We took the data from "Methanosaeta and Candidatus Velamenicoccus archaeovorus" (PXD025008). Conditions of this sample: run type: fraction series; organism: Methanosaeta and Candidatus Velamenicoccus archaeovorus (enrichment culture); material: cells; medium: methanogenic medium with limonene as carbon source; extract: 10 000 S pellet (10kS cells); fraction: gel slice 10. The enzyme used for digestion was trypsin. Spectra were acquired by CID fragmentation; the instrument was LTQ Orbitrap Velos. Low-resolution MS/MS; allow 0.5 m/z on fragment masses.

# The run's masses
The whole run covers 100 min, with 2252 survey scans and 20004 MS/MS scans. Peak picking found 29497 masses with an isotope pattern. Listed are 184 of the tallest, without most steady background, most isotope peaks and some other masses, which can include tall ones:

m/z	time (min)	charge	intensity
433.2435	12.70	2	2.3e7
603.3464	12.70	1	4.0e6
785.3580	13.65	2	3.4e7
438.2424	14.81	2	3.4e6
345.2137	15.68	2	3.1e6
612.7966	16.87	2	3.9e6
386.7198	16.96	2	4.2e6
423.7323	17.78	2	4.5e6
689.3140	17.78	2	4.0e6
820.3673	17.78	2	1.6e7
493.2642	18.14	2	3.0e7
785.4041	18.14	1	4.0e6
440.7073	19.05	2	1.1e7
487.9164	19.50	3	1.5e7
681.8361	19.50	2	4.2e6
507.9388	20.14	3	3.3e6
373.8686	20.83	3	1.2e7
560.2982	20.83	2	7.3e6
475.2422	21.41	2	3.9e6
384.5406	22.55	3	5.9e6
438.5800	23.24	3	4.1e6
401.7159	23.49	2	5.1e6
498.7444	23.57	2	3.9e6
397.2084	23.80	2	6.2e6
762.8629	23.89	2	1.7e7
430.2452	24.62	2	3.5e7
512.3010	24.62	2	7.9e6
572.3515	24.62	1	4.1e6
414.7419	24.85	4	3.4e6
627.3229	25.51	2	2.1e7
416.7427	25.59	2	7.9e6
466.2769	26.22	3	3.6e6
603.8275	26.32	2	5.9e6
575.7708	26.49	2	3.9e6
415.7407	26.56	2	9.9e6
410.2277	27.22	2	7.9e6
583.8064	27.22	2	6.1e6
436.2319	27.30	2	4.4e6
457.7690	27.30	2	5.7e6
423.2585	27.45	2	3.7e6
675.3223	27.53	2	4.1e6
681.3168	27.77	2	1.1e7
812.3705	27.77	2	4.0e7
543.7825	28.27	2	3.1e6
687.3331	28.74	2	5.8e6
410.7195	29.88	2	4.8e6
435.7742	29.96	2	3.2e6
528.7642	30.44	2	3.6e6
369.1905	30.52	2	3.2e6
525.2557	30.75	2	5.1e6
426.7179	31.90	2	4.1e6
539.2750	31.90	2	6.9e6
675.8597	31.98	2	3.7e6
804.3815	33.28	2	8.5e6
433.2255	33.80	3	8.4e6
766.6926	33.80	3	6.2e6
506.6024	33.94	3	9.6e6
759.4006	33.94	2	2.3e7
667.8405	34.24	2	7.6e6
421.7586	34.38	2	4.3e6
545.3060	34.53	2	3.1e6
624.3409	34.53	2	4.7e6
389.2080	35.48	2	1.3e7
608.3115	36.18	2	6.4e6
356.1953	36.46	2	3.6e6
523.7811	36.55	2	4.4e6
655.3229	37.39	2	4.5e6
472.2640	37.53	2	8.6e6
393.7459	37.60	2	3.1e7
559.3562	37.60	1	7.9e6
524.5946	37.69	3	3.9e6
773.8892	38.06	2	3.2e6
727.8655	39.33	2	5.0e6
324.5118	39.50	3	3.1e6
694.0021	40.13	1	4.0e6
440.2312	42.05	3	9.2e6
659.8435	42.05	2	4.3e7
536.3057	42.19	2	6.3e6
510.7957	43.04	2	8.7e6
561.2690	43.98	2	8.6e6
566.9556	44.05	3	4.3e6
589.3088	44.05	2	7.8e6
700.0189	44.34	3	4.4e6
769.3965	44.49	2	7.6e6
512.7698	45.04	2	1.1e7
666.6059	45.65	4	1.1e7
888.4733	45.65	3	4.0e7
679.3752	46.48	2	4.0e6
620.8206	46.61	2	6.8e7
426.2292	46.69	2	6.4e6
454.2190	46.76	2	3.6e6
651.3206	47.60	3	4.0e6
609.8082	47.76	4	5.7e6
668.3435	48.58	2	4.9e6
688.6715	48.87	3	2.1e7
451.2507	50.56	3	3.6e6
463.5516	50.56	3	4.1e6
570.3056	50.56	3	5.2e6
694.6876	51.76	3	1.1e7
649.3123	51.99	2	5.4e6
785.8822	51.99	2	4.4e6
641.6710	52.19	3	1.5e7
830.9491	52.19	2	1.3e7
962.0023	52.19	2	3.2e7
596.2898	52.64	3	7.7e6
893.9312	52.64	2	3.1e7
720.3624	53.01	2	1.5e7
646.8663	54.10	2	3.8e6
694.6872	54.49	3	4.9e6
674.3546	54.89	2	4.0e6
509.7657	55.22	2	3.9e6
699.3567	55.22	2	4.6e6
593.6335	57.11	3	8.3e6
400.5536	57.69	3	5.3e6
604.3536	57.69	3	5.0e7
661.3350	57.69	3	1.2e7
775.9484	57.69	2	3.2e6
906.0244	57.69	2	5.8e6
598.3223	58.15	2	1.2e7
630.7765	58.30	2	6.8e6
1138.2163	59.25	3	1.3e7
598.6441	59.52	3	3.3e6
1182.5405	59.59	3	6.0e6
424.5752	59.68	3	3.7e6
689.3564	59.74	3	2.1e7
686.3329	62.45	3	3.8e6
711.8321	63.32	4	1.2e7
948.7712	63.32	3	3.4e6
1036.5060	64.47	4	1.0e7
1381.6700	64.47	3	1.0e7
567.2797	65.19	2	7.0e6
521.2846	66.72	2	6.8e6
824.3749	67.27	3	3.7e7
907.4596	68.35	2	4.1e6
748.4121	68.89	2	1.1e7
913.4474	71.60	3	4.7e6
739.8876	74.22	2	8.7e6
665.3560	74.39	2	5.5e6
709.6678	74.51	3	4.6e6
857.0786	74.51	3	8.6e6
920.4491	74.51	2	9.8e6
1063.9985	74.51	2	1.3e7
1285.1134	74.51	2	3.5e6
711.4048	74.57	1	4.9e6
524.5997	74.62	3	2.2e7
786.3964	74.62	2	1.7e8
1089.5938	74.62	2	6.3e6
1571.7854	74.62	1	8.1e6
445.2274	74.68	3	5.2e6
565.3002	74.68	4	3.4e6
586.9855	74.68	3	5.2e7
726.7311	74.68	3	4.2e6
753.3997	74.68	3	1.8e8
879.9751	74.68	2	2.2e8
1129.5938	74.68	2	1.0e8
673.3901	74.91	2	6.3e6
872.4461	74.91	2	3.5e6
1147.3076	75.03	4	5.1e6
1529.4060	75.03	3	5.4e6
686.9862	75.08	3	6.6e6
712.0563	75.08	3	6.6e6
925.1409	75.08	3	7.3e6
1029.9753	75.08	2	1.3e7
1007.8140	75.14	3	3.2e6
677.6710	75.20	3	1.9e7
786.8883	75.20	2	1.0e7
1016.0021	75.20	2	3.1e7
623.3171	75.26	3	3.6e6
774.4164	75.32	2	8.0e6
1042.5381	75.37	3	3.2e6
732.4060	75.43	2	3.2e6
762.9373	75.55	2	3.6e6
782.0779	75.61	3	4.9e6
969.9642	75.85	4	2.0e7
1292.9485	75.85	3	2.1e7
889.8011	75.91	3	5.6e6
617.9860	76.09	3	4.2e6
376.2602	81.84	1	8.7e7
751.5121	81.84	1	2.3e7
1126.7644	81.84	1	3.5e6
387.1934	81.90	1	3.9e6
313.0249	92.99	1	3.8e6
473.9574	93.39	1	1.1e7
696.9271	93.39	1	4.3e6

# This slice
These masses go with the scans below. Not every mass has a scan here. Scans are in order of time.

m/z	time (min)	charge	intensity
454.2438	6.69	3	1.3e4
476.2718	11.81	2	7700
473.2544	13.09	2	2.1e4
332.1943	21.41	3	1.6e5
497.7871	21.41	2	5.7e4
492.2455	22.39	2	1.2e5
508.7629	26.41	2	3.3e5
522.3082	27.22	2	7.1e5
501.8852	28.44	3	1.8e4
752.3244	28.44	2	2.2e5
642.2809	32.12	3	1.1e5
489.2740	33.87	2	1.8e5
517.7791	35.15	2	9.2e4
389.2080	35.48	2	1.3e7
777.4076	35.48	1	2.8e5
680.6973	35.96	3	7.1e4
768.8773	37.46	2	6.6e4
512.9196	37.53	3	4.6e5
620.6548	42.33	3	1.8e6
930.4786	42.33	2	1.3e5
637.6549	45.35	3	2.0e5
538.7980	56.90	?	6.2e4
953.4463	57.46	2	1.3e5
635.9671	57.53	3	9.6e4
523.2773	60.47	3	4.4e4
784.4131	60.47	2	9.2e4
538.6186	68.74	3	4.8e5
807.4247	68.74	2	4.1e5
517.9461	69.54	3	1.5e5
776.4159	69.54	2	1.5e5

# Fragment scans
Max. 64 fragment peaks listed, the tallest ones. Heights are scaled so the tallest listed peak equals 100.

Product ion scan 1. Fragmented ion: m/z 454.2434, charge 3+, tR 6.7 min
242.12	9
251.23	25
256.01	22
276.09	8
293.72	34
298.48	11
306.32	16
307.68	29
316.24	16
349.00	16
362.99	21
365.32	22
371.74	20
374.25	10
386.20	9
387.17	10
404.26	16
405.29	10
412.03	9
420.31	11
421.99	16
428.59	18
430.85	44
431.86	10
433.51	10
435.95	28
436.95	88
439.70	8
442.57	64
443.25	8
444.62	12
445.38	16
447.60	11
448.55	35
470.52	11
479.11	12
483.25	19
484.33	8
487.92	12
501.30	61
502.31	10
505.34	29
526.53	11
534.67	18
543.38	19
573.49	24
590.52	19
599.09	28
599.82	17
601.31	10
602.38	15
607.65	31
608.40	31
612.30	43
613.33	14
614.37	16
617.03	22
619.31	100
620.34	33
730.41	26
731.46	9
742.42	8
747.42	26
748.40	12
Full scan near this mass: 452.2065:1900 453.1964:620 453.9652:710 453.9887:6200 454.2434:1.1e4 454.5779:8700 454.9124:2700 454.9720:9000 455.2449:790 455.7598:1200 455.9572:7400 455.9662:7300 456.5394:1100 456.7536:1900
Best candidate: RKTDIQNTQEK (very high)
Ion assignments: 276.09 y(2) | 307.68 b(5)++ | 371.74 b(6)++ | 374.25 y(6)++ | 386.20 b(3) or y(3)-H2O | 404.26 y(3) | 430.85 y(7)++ | 448.55 precursor-H2O+++ | 501.30 b(4) | 502.31 b(4) isotope | 505.34 y(4) | 543.38 b(9)++ | 607.65 b(10)++ | 614.37 b(5) | 619.31 y(5) | 620.34 y(5) isotope | 742.42 b(6) | 747.42 y(6) | 748.40 y(6) isotope

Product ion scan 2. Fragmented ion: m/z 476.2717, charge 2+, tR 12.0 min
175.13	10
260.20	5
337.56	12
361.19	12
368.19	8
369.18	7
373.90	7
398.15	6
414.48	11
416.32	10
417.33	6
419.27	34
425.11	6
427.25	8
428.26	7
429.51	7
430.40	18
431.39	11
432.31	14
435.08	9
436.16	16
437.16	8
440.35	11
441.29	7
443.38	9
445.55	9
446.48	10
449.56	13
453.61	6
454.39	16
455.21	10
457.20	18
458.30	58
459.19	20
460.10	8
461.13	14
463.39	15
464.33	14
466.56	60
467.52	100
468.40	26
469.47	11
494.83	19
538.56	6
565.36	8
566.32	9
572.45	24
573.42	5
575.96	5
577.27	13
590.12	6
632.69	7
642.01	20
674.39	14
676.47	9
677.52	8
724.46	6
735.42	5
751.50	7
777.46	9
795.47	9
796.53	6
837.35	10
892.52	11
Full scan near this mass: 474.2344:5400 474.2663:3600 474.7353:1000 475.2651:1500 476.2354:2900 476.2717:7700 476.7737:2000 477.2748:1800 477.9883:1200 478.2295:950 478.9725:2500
Best candidate: unidentified

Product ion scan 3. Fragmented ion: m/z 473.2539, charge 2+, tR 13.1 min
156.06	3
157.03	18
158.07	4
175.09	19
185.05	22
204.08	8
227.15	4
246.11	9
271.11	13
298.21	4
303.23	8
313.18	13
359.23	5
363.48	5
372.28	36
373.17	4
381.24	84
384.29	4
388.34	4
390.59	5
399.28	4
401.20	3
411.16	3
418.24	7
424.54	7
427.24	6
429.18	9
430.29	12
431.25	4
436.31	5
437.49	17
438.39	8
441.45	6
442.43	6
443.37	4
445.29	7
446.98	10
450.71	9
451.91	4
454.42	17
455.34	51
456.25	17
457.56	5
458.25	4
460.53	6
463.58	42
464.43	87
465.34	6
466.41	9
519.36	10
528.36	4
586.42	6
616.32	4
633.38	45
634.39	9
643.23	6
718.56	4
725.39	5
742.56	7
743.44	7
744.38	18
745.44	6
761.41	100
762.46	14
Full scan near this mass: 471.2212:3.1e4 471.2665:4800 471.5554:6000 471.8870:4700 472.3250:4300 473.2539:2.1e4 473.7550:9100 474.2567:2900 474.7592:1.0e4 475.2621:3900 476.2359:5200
Best candidate: AIQNTDVGK (very high)
Ion assignments: 185.05 b(2) | 204.08 y(2) | 303.23 y(3) | 313.18 b(3) | 381.24 y(7)++ | 399.28 a(4) | 401.20 y(4)-NH3 | 418.24 y(4) | 427.24 b(4) | 464.43 precursor-H2O++ | 519.36 y(5) | 528.36 b(5) | 616.32 y(6)-NH3 | 633.38 y(6) | 634.39 y(6) isotope | 643.23 b(6) | 725.39 b(7)-NH3 | 744.38 y(7)-NH3 | 745.44 y(7)-NH3 isotope | 761.41 y(7) | 762.46 y(7) isotope

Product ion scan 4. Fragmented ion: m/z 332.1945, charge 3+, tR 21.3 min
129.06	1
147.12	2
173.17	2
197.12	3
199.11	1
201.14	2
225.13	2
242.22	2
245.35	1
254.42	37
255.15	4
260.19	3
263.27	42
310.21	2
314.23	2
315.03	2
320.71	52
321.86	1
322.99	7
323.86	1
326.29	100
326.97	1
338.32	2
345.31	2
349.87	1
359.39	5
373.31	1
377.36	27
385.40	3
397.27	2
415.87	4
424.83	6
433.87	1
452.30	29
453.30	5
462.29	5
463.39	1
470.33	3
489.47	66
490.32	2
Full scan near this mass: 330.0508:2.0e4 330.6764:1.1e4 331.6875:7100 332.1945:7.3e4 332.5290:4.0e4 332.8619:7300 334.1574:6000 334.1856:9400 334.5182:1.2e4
Best candidate: QIIDQHLK (very high)
Ion assignments: 225.13 b(2)-NH3 | 260.19 y(2) | 263.27 y(4)++ | 320.71 y(5)++ | 326.29 precursor-H2O+++ | 377.36 y(6)++ | 452.30 b(4)-H2O | 453.30 b(4)-H2O isotope | 470.33 b(4)

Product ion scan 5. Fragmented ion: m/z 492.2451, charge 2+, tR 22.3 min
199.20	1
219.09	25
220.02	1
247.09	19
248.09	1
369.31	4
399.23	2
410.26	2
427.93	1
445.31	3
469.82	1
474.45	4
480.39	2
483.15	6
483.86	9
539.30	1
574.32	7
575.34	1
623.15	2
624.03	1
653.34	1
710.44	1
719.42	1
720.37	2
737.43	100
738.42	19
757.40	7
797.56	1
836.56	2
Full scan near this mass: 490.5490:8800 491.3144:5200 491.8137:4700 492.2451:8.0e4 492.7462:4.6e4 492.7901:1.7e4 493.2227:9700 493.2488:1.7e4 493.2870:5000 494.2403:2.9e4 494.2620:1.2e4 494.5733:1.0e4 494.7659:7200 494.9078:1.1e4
Best candidate: FVYENSPK (very high)
Ion assignments: 219.09 a(2) | 247.09 b(2) | 369.31 y(6)++ | 410.26 b(3) | 445.31 y(4) | 483.15 precursor-H2O++ | 539.30 b(4) | 574.32 y(5) | 575.34 y(5) isotope | 653.34 b(5) | 737.43 y(6) | 738.42 y(6) isotope | 836.56 y(7)

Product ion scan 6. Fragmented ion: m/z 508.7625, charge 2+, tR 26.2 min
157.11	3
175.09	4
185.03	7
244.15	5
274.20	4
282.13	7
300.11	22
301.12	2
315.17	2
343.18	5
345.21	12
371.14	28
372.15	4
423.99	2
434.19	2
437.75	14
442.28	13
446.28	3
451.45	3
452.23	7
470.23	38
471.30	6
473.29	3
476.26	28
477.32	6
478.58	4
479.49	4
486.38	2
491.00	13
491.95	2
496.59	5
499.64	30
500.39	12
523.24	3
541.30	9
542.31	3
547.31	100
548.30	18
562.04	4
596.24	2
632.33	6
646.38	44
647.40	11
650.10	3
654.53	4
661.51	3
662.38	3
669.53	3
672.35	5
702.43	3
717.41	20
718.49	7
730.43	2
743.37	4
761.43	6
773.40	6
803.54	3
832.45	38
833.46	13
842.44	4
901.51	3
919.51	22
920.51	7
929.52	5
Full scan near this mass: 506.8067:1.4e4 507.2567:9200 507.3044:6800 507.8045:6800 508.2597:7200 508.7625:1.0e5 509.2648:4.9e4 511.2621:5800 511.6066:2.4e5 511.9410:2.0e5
Best candidate: PSDAVAMAVR (very high)
Ion assignments: 175.09 y(1) | 185.03 b(2) | 274.20 y(2) | 282.13 b(3)-H2O | 300.11 b(3) | 343.18 a(4) | 345.21 y(3) | 371.14 b(4) | 372.15 b(4) isotope | 442.28 a(5) | 452.23 b(5)-H2O | 470.23 b(5) | 471.30 b(5) isotope | 476.26 y(4) | 477.32 y(4) isotope | 499.64 precursor-H2O++ | 523.24 b(6)-H2O | 541.30 b(6) | 542.31 b(6) isotope | 547.31 y(5) | 548.30 y(5) isotope | 646.38 y(6) | 647.40 y(6) isotope | 672.35 b(7) | 717.41 y(7) | 718.49 y(7) isotope | 743.37 b(8) | 832.45 y(8) | 833.46 y(8) isotope | 842.44 b(9) | 901.51 y(9)-H2O | 919.51 y(9) | 920.51 y(9) isotope

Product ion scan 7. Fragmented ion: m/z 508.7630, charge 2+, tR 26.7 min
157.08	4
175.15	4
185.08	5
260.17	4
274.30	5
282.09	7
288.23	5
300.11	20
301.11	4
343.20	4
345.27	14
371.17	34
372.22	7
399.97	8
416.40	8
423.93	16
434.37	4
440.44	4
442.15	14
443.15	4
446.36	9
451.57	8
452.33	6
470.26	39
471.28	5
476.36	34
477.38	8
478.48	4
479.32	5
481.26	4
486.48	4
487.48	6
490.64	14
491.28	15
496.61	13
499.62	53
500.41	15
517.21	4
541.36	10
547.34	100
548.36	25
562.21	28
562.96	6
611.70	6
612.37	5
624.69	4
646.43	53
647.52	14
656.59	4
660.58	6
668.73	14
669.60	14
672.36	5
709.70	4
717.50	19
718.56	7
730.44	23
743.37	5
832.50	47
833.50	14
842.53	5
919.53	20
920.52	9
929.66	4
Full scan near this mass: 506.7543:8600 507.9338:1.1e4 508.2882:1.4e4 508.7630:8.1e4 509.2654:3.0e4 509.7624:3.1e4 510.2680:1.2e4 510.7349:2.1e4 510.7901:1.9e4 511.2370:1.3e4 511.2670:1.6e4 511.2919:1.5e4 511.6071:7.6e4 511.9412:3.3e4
The same precursor as scan 6 and at about the same time. The peaks in common include that scan's y(1), y(3), y(4), y(5), y(6), y(7), y(8) and y(9).
Best candidate: PSDAVAMAVR (very high)
Ion assignments: 175.15 y(1) | 185.08 b(2) | 282.09 b(3)-H2O | 300.11 b(3) | 343.20 a(4) | 345.27 y(3) | 371.17 b(4) | 372.22 b(4) isotope | 470.26 b(5) | 471.28 b(5) isotope | 476.36 y(4) | 477.38 y(4) isotope | 499.62 precursor-H2O++ | 541.36 b(6) | 547.34 y(5) | 548.36 y(5) isotope | 646.43 y(6) | 647.52 y(6) isotope | 672.36 b(7) | 717.50 y(7) | 718.56 y(7) isotope | 743.37 b(8) | 832.50 y(8) | 833.50 y(8) isotope | 842.53 b(9) | 919.53 y(9) | 920.52 y(9) isotope

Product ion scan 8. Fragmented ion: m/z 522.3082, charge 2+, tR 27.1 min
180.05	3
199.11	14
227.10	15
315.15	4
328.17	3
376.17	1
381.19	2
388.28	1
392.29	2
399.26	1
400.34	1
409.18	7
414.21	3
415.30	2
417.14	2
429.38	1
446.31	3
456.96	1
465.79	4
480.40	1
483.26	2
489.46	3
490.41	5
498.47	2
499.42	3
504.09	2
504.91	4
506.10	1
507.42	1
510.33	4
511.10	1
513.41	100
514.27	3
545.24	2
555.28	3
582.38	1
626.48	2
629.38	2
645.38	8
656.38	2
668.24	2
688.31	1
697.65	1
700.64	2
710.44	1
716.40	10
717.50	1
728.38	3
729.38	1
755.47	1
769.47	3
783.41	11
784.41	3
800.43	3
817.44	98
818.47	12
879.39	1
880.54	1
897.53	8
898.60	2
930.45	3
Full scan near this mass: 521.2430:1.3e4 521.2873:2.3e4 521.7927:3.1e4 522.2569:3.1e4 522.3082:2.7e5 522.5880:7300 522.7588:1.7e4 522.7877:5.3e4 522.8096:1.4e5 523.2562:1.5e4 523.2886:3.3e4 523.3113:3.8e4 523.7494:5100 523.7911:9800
Best candidate: IITAEQLQK (very high)
Ion assignments: 199.11 a(2) | 227.10 b(2) | 328.17 b(3) | 409.18 y(7)++ | 465.79 y(8)++ | 510.33 b(5)-H2O | 513.41 precursor-H2O++ | 645.38 y(5) | 716.40 y(6) | 717.50 y(6) isotope | 769.47 b(7) | 800.43 y(7)-NH3 | 817.44 y(7) | 818.47 y(7) isotope | 897.53 b(8) | 898.60 b(8) isotope | 930.45 y(8)

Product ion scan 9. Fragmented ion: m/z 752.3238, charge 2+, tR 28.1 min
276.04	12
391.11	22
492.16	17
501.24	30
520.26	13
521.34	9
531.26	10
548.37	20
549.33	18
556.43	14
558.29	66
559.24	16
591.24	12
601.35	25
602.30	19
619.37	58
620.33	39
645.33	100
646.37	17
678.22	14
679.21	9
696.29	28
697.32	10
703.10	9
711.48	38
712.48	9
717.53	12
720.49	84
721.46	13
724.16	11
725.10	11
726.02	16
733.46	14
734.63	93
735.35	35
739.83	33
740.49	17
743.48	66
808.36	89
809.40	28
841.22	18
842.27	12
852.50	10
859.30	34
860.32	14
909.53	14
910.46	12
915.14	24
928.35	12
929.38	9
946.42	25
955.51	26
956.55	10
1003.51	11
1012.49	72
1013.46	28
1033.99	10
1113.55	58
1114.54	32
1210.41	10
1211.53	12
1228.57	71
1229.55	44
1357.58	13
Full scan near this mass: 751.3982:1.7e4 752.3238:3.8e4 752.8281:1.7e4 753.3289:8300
Best candidate: M[Oxidation]QDTGFYSGPEQK (very high)
Ion assignments: 276.04 b(2) | 391.11 b(3) | 492.16 b(4) | 501.24 y(4) | 531.26 b(5)-H2O | 558.29 y(5) | 559.24 y(5) isotope | 645.33 y(6) | 646.37 y(6) isotope | 678.22 b(6)-H2O | 696.29 b(6) | 697.32 b(6) isotope | 743.48 precursor-H2O++ | 808.36 y(7) | 809.40 y(7) isotope | 859.30 b(7) | 860.32 b(7) isotope | 928.35 b(8)-H2O | 946.42 b(8) | 955.51 y(8) | 956.55 y(8) isotope | 1003.51 b(9) | 1012.49 y(9) | 1013.46 y(9) isotope | 1113.55 y(10) | 1114.54 y(10) isotope | 1211.53 b(11)-H2O or y(11)-NH3 | 1228.57 y(11) | 1357.58 b(12)

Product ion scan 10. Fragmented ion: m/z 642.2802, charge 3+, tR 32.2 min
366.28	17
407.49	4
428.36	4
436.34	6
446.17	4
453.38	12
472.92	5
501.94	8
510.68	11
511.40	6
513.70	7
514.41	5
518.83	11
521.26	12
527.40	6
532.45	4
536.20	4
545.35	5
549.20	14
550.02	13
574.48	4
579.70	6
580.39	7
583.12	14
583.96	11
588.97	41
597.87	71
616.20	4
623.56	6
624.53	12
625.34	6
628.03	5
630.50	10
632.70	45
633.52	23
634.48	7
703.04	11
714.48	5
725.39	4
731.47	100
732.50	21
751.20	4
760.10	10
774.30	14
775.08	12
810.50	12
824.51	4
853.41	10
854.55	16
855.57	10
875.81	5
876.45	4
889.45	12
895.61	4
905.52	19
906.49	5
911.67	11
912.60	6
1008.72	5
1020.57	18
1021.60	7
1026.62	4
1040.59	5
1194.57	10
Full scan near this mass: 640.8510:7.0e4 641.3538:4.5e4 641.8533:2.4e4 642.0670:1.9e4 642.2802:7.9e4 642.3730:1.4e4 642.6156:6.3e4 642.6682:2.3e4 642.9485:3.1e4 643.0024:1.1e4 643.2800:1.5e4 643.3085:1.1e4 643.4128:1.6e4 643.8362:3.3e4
Best candidate: SRDQEGSEMC[Propionamide]PINTMR (very high)
Ion assignments: 366.28 y(6)++ | 453.38 y(7)++ | 501.94 b(9)-H2O++ | 510.68 b(9)++ | 518.83 y(8)++ | 521.26 y(4) | 588.97 b(10)-H2O++ | 597.87 b(10)++ | 703.04 b(12)++ | 714.48 y(6)-NH3 | 731.47 y(6) | 732.50 y(6) isotope | 760.10 b(13)++ | 810.50 b(14)++ | 889.45 b(8) | 905.52 y(7) | 906.49 y(7) isotope | 1020.57 b(9) | 1021.60 b(9) isotope | 1194.57 b(10)

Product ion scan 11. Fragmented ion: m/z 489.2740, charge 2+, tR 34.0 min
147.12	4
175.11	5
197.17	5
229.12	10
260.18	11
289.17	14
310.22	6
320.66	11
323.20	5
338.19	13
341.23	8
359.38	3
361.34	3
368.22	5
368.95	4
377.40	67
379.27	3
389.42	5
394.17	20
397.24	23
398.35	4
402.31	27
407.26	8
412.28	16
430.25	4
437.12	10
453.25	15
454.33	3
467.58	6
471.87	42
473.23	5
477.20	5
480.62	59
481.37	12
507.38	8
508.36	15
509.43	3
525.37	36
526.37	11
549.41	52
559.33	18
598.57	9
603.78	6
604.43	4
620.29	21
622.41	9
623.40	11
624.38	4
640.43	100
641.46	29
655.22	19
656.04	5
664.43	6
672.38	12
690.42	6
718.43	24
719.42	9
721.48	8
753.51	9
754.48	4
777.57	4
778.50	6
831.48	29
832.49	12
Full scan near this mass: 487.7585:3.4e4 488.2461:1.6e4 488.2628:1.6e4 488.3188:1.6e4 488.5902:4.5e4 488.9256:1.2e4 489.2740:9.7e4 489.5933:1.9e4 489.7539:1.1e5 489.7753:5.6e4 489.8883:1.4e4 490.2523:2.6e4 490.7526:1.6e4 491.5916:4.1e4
Against scan 4, this peptide measures about 17.03 Da lighter. The peaks in common include scan 4's y(2), y(5)++ and y(6)++. Shifted by that mass: scan 4's b(4) to 453.25.
Best candidate: [Gln->pyro-Glu]-QIIDQHLK (very high)
Ion assignments: 147.12 y(1) | 197.17 a(2) | 260.18 y(2) | 310.22 a(3) | 320.66 y(5)++ | 338.19 b(3) | 377.40 y(6)++ | 379.27 y(3)-H2O | 397.24 y(3) | 398.35 y(3) isotope | 453.25 b(4) | 454.33 b(4) isotope | 480.62 precursor-H2O++ | 507.38 y(4)-H2O | 508.36 y(4)-NH3 | 509.43 y(4)-NH3 isotope | 525.37 y(4) | 526.37 y(4) isotope | 622.41 y(5)-H2O | 623.40 y(5)-NH3 | 624.38 y(5)-NH3 isotope | 640.43 y(5) | 641.46 y(5) isotope | 690.42 a(6) | 718.43 b(6) | 719.42 b(6) isotope | 753.51 y(6) | 754.48 y(6) isotope | 831.48 b(7) | 832.49 b(7) isotope

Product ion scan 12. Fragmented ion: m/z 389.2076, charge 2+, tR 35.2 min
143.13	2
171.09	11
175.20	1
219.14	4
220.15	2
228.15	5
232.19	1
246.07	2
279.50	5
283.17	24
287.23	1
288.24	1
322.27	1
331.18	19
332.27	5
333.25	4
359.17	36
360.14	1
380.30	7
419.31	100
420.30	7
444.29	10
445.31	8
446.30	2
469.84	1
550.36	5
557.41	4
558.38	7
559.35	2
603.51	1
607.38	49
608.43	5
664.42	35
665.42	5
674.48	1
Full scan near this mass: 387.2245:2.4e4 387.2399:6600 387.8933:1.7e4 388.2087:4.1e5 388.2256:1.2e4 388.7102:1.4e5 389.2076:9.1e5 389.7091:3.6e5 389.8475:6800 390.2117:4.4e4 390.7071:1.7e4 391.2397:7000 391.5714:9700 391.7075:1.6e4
Best candidate: LGGMPFR (very high)
Ion assignments: 171.09 b(2) | 175.20 y(1) | 228.15 b(3) | 322.27 y(2) | 331.18 a(4) | 359.17 b(4) | 360.14 b(4) isotope | 380.30 precursor-H2O++ | 419.31 y(3) | 420.30 y(3) isotope | 550.36 y(4) | 607.38 y(5) | 608.43 y(5) isotope | 664.42 y(6) | 665.42 y(6) isotope

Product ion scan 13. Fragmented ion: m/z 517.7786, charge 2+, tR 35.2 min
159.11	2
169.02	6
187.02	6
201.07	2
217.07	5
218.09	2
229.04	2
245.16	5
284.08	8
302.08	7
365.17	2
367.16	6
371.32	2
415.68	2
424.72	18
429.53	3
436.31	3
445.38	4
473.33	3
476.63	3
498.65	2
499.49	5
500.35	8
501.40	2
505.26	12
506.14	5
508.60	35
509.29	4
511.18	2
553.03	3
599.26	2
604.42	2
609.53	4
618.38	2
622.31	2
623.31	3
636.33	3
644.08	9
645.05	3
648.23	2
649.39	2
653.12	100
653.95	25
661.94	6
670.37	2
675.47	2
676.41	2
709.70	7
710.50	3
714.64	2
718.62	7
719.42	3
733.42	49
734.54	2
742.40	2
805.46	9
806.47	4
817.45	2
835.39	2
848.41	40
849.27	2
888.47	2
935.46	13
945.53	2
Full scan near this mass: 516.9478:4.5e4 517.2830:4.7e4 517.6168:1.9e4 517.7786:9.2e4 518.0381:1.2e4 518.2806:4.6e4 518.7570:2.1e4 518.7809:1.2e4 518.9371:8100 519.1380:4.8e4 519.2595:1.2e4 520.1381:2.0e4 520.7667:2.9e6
Best candidate: VSDPSLAFAK (very high)
Ion assignments: 159.11 a(2) | 169.02 b(2)-H2O | 187.02 b(2) | 284.08 b(3)-H2O | 302.08 b(3) | 365.17 y(3) | 367.16 y(7)++ | 424.72 y(8)++ | 436.31 y(4) | 508.60 precursor-H2O++ | 599.26 b(6) | 618.38 y(6)-H2O | 636.33 y(6) | 670.37 b(7) | 733.42 y(7) | 734.54 y(7) isotope | 817.45 b(8) | 848.41 y(8) | 849.27 y(8) isotope | 935.46 y(9)

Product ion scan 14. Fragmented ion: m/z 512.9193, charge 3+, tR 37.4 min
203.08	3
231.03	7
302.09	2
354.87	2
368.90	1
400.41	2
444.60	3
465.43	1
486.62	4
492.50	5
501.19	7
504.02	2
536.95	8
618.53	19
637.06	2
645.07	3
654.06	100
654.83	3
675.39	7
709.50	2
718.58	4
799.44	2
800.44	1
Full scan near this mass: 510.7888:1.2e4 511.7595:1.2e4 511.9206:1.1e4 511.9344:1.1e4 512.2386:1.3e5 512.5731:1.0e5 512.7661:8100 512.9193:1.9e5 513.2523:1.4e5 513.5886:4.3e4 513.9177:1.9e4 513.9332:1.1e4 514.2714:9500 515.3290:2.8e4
Best candidate: TEAYTQVHVFGER (high)
Ion assignments: 203.08 a(2) | 231.03 b(2) | 486.62 y(8)++ | 536.95 y(9)++ | 618.53 y(10)++ | 654.06 y(11)++ | 718.58 y(12)++

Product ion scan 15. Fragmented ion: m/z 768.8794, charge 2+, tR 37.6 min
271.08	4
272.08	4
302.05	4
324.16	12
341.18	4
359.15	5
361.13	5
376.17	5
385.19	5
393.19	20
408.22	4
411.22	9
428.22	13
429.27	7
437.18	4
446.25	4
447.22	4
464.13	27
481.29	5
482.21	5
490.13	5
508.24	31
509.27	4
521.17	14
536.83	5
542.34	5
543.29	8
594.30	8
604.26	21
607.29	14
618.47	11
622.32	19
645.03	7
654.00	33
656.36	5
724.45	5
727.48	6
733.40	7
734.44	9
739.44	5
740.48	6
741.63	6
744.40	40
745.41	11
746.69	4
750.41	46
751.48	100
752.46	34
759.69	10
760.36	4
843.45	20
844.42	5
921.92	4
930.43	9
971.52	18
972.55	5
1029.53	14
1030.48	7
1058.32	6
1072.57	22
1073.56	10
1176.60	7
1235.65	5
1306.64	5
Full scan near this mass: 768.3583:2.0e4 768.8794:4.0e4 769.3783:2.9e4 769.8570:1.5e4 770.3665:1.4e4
Same neutral mass as scan 14, in a different charge state and at about the same time. Shared peaks include scan 14's y(9)++, y(10)++ and y(11)++.
Best candidate: TEAYTQVHVFGER (high)
Ion assignments: 302.05 b(3) | 361.13 y(3) | 437.18 a(4) | 508.24 y(4) | 509.27 y(4) isotope | 536.83 y(9)++ | 607.29 y(5) | 618.47 y(10)++ | 654.00 y(11)++ | 744.40 y(6) | 745.41 y(6) isotope | 759.69 precursor-H2O++ | 843.45 y(7) | 844.42 y(7) isotope | 930.43 b(8) | 971.52 y(8) | 972.55 y(8) isotope | 1029.53 b(9) | 1030.48 b(9) isotope | 1072.57 y(9) | 1073.56 y(9) isotope | 1176.60 b(10) | 1235.65 y(10) | 1306.64 y(11)

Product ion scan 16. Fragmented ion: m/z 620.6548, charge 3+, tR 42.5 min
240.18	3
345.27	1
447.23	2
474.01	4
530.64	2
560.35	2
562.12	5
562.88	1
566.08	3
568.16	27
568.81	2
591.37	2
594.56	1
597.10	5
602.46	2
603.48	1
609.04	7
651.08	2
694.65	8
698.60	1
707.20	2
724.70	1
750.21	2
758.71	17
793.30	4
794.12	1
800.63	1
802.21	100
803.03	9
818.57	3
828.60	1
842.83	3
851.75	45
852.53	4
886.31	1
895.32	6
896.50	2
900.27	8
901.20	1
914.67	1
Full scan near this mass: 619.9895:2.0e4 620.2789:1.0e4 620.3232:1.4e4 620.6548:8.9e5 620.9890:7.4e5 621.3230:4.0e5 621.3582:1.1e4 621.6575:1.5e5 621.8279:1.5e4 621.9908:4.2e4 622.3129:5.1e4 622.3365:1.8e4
Best candidate: ASVSQEQALKEELWNK (very high)
Ion assignments: 240.18 b(3)-H2O | 474.01 y(7)++ | 566.08 y(9)++ | 568.16 y(14)+++ | 597.10 y(15)+++ | 694.65 y(11)++ | 758.71 y(12)++ | 802.21 y(13)++ | 818.57 y(6) | 851.75 y(14)++ | 895.32 y(15)++

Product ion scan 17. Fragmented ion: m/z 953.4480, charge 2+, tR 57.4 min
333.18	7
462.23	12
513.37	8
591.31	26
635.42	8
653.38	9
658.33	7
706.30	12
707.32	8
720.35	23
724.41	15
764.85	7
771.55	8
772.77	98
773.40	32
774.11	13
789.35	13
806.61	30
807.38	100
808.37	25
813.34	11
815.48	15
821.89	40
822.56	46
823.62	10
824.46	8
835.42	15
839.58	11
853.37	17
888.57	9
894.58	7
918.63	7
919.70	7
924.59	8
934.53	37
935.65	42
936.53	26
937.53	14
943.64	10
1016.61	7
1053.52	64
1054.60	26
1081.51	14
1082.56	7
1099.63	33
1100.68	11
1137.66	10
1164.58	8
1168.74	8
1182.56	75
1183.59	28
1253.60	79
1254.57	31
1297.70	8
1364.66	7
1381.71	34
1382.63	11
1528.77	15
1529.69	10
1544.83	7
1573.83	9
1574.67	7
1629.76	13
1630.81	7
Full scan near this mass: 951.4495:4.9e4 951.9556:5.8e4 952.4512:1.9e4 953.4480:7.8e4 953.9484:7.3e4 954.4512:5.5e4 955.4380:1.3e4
Best candidate: IYTFQAEVFSEEESAR (very high)
Ion assignments: 333.18 y(3) | 462.23 y(4) | 591.31 y(5) | 635.42 b(5)-H2O | 653.38 b(5) | 706.30 b(6)-H2O | 720.35 y(6) | 724.41 b(6) | 764.85 y(13)++ | 789.35 y(7)-H2O | 807.38 y(7) | 808.37 y(7) isotope | 815.48 y(14)++ | 835.42 b(7)-H2O | 853.37 b(7) | 934.53 b(8)-H2O | 1053.52 y(9) | 1054.60 y(9) isotope | 1081.51 b(9)-H2O | 1099.63 b(9) | 1100.68 b(9) isotope | 1164.58 y(10)-H2O | 1182.56 y(10) | 1183.59 y(10) isotope | 1253.60 y(11) | 1254.57 y(11) isotope | 1297.70 b(11)-H2O | 1364.66 y(12)-NH3 | 1381.71 y(12) | 1382.63 y(12) isotope | 1528.77 y(13) | 1529.69 y(13) isotope | 1573.83 b(13) | 1574.67 b(13) isotope | 1629.76 y(14) | 1630.81 y(14) isotope

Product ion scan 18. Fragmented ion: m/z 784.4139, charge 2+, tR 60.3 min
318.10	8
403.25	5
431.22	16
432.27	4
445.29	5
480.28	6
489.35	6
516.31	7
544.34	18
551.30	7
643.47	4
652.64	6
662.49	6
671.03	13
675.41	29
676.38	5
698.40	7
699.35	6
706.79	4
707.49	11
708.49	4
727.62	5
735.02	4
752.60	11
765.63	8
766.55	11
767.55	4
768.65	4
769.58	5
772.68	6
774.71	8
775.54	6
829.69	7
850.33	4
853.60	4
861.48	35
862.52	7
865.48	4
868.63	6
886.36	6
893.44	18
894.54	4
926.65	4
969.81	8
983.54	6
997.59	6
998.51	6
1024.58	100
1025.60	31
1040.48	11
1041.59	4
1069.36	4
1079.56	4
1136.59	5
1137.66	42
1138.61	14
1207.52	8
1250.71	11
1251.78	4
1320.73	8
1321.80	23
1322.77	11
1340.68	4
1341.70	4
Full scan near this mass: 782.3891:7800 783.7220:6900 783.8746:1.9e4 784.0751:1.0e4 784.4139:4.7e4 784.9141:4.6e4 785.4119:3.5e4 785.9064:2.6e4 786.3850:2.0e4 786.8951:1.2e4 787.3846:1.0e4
Best candidate: VM[Oxidation]ALIYWGEGAITK (very high)
Ion assignments: 318.10 b(3) | 403.25 a(4) | 431.22 b(4) | 432.27 y(4) | 489.35 y(5) | 516.31 a(5) | 544.34 b(5) | 675.41 y(7) | 676.38 y(7) isotope | 707.49 b(6) | 708.49 b(6) isotope | 735.02 y(13)++ | 861.48 y(8) | 862.52 y(8) isotope | 865.48 a(7) | 893.44 b(7) | 894.54 b(7) isotope | 1024.58 y(9) | 1025.60 y(9) isotope | 1079.56 b(9) | 1136.59 b(10) | 1137.66 y(10) | 1138.61 y(10) isotope | 1207.52 b(11) | 1250.71 y(11) | 1251.78 y(11) isotope | 1320.73 b(12) | 1321.80 y(12) | 1322.77 y(12) isotope

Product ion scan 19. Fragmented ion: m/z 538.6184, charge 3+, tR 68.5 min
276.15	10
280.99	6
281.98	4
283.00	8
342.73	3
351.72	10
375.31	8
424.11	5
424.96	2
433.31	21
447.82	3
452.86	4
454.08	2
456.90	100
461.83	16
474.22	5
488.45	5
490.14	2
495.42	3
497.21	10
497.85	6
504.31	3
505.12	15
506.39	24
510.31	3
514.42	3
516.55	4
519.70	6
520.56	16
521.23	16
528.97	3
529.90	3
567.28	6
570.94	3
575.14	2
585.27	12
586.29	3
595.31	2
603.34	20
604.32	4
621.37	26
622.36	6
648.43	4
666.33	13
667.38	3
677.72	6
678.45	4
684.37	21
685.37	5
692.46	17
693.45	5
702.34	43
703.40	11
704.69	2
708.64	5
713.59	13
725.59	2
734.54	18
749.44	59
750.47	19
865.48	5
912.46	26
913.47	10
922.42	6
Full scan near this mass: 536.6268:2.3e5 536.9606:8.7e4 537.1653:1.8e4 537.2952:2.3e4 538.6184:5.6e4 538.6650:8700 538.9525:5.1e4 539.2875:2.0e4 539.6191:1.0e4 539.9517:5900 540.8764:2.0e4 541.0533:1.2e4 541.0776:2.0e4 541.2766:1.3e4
Best candidate: STAETIVYGAFDVIK (very high)
Ion assignments: 351.72 b(7)++ | 375.31 y(7)++ | 433.31 b(8)++ | 456.90 y(8)++ | 461.83 b(9)++ | 474.22 y(4) | 490.14 b(5) | 497.21 b(10)++ or y(9)-H2O++ | 506.39 y(9)++ | 585.27 b(6)-H2O | 586.29 b(6)-H2O isotope | 603.34 b(6) | 621.37 y(5) | 622.36 y(5) isotope | 684.37 b(7)-H2O | 685.37 b(7)-H2O isotope | 692.46 y(6) | 693.45 y(6) isotope | 702.34 b(7) | 703.40 b(7) isotope | 713.59 y(13)++ | 734.54 b(14)++ | 749.44 y(7) | 750.47 y(7) isotope | 865.48 b(8) | 912.46 y(8) | 913.47 y(8) isotope | 922.42 b(9)

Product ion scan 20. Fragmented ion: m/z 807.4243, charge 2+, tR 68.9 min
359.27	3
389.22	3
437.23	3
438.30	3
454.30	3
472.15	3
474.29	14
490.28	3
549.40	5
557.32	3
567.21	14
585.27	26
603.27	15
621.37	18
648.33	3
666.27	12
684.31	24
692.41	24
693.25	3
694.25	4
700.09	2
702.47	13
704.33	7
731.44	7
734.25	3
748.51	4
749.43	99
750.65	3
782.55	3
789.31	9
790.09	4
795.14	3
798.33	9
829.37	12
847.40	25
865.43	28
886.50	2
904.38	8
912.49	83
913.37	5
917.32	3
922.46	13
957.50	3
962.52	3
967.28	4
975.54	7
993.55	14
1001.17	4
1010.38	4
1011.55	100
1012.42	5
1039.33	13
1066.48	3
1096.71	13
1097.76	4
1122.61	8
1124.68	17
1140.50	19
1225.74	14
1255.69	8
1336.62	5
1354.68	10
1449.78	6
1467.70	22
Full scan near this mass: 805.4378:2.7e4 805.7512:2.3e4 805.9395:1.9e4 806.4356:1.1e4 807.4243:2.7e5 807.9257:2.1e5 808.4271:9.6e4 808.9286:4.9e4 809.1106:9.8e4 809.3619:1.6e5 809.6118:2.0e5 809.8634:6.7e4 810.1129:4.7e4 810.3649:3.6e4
Same neutral mass as scan 19, in a different charge state and at about the same time. Shared peaks include that scan's b(7), b(8), b(9), y(4), y(5), y(6), y(7) and y(8).
Best candidate: STAETIVYGAFDVIK (very high)
Ion assignments: 359.27 y(3) | 389.22 b(4) | 472.15 b(5)-H2O | 474.29 y(4) | 490.28 b(5) | 585.27 b(6)-H2O | 603.27 b(6) | 621.37 y(5) | 684.31 b(7)-H2O | 692.41 y(6) | 693.25 y(6) isotope | 702.47 b(7) | 731.44 y(7)-H2O | 749.43 y(7) | 798.33 precursor-H2O++ | 847.40 b(8)-H2O | 865.43 b(8) | 904.38 b(9)-H2O | 912.49 y(8) | 913.37 y(8) isotope | 922.46 b(9) | 975.54 b(10)-H2O | 993.55 b(10) or y(9)-H2O | 1011.55 y(9) | 1012.42 y(9) isotope | 1122.61 b(11)-H2O | 1124.68 y(10) | 1140.50 b(11) | 1225.74 y(11) | 1255.69 b(12) | 1354.68 y(12) or b(13) | 1449.78 b(14)-H2O | 1467.70 b(14)

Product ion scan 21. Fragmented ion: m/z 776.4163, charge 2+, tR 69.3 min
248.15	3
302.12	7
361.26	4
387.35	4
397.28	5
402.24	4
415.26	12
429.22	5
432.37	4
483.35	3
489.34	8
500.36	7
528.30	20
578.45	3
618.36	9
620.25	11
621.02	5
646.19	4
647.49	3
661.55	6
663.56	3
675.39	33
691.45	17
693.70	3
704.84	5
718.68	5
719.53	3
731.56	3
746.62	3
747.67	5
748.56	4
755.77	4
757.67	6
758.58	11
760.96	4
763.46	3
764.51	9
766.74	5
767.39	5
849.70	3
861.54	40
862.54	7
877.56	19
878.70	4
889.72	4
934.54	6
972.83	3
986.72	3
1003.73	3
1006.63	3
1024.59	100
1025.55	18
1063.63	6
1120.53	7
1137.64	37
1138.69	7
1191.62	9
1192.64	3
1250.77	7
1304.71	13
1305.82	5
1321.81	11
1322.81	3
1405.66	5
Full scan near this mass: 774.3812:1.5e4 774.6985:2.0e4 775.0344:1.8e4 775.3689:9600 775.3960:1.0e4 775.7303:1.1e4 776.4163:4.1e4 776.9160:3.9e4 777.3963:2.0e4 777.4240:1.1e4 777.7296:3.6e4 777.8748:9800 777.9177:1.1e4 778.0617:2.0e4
Compared with scan 18, the neutral mass is about 16.00 Da lighter. The peaks in common include scan 18's y(4), y(5), y(7), y(8), y(9), y(10), y(11) and y(12). Moved by the same mass: that scan's b(3) to 302.12, b(4) to 415.26, b(5) to 528.30, b(6) to 691.45, b(7) to 877.56.
Best candidate: VMALIYWGEGAITK (very high)
Ion assignments: 248.15 y(2) | 302.12 b(3) | 361.26 y(3) | 387.35 a(4) | 397.28 b(4)-H2O | 415.26 b(4) | 432.37 y(4) | 489.34 y(5) | 500.36 a(5) | 528.30 b(5) | 618.36 y(6) | 661.55 y(12)++ | 663.56 a(6) | 675.39 y(7) | 691.45 b(6) | 861.54 y(8) | 862.54 y(8) isotope | 877.56 b(7) | 878.70 b(7) isotope | 934.54 b(8) | 1006.63 y(9)-H2O | 1024.59 y(9) | 1025.55 y(9) isotope | 1063.63 b(9) | 1137.64 y(10) | 1138.69 y(10) isotope | 1191.62 b(11) | 1192.64 b(11) isotope | 1250.77 y(11) | 1304.71 b(12) | 1305.82 b(12) isotope | 1321.81 y(12) | 1322.81 y(12) isotope | 1405.66 b(13)

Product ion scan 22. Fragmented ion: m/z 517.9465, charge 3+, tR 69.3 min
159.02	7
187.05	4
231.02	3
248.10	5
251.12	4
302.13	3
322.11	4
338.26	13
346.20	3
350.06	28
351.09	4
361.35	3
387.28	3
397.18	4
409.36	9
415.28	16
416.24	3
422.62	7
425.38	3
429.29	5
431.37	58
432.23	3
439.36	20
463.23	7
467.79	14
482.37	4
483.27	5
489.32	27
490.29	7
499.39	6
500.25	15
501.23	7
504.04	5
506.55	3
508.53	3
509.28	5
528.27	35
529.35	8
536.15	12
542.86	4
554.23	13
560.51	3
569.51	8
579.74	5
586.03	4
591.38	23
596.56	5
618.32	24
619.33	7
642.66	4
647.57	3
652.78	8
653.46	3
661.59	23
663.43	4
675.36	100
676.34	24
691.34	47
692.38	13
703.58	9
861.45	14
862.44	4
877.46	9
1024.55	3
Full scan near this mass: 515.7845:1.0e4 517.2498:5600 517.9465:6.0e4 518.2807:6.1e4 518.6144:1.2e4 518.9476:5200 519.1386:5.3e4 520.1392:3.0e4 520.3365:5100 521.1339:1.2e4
Same neutral mass as scan 21, in a different charge state and at about the same time. The peaks in common include scan 21's y(2), y(3), y(5), y(6), y(7), y(8), y(9) and y(12)++.
Best candidate: VMALIYWGEGAITK (very high)
Ion assignments: 159.02 immonium W | 231.02 b(2) | 248.10 y(2) | 302.13 b(3) | 338.26 y(7)++ | 361.35 y(3) | 387.28 a(4) | 397.18 b(4)-H2O | 415.28 b(4) | 416.24 b(4) isotope | 431.37 y(8)++ | 439.36 b(7)++ | 467.79 b(8)++ | 489.32 y(5) | 490.29 y(5) isotope | 500.25 a(5) | 528.27 b(5) | 529.35 b(5) isotope | 569.51 y(10)++ | 618.32 y(6) | 619.33 y(6) isotope | 661.59 y(12)++ | 663.43 a(6) | 675.36 y(7) | 676.34 y(7) isotope | 691.34 b(6) | 692.38 b(6) isotope | 703.58 b(13)++ | 861.45 y(8) | 862.44 y(8) isotope | 877.46 b(7) | 1024.55 y(9)

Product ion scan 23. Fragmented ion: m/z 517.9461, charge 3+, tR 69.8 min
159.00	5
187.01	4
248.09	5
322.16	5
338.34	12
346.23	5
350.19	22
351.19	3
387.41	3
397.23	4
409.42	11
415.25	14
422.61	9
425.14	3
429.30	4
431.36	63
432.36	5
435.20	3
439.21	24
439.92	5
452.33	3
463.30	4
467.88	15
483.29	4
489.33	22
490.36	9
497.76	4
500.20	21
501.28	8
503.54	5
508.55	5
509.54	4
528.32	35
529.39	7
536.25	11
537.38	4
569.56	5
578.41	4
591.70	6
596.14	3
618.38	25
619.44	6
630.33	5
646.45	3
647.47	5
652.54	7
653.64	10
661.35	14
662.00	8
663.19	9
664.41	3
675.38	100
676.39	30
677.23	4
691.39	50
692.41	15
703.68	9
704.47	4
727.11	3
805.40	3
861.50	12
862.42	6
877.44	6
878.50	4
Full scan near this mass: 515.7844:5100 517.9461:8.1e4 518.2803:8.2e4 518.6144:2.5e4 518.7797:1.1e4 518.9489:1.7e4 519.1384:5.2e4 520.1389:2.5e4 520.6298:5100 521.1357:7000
The same precursor as scan 22 and at about the same time. Shared peaks include scan 22's y(2), y(5), y(6), y(7), y(7)++, y(8), y(8)++ and y(12)++.
Best candidate: VMALIYWGEGAITK (very high)
Ion assignments: 248.09 y(2) | 338.34 y(7)++ | 397.23 b(4)-H2O | 415.25 b(4) | 431.36 y(8)++ | 439.21 b(7)++ | 467.88 b(8)++ | 489.33 y(5) | 490.36 y(5) isotope | 528.32 b(5) | 529.39 b(5) isotope | 618.38 y(6) | 619.44 y(6) isotope | 661.35 y(12)++ | 675.38 y(7) | 676.39 y(7) isotope | 691.39 b(6) | 692.41 b(6) isotope | 703.68 b(13)++ | 861.50 y(8) | 862.42 y(8) isotope | 877.44 b(7) | 878.50 b(7) isotope

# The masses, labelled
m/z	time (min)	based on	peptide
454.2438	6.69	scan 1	RKTDIQNTQEK
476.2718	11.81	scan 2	unlabelled
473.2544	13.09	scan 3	AIQNTDVGK
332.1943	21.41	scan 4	QIIDQHLK
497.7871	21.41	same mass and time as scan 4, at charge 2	QIIDQHLK
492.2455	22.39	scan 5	FVYENSPK
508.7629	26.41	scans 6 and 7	PSDAVAMAVR
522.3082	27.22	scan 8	IITAEQLQK
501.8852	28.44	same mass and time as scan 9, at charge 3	M[Oxidation]QDTGFYSGPEQK
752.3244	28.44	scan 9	M[Oxidation]QDTGFYSGPEQK
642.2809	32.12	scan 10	SRDQEGSEMC[Propionamide]PINTMR
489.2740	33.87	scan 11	[Gln->pyro-Glu]-QIIDQHLK
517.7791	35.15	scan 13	VSDPSLAFAK
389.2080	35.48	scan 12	LGGMPFR
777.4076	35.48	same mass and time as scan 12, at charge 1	LGGMPFR
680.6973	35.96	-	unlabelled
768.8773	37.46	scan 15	TEAYTQVHVFGER
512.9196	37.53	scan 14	TEAYTQVHVFGER
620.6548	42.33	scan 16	ASVSQEQALKEELWNK
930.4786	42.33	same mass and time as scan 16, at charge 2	ASVSQEQALKEELWNK
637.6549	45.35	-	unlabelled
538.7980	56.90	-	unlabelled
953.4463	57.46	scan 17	IYTFQAEVFSEEESAR
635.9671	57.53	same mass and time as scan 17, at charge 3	IYTFQAEVFSEEESAR
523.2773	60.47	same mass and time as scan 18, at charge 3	VM[Oxidation]ALIYWGEGAITK
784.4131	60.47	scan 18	VM[Oxidation]ALIYWGEGAITK
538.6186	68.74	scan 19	STAETIVYGAFDVIK
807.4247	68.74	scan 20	STAETIVYGAFDVIK
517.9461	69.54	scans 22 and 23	VMALIYWGEGAITK
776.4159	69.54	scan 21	VMALIYWGEGAITK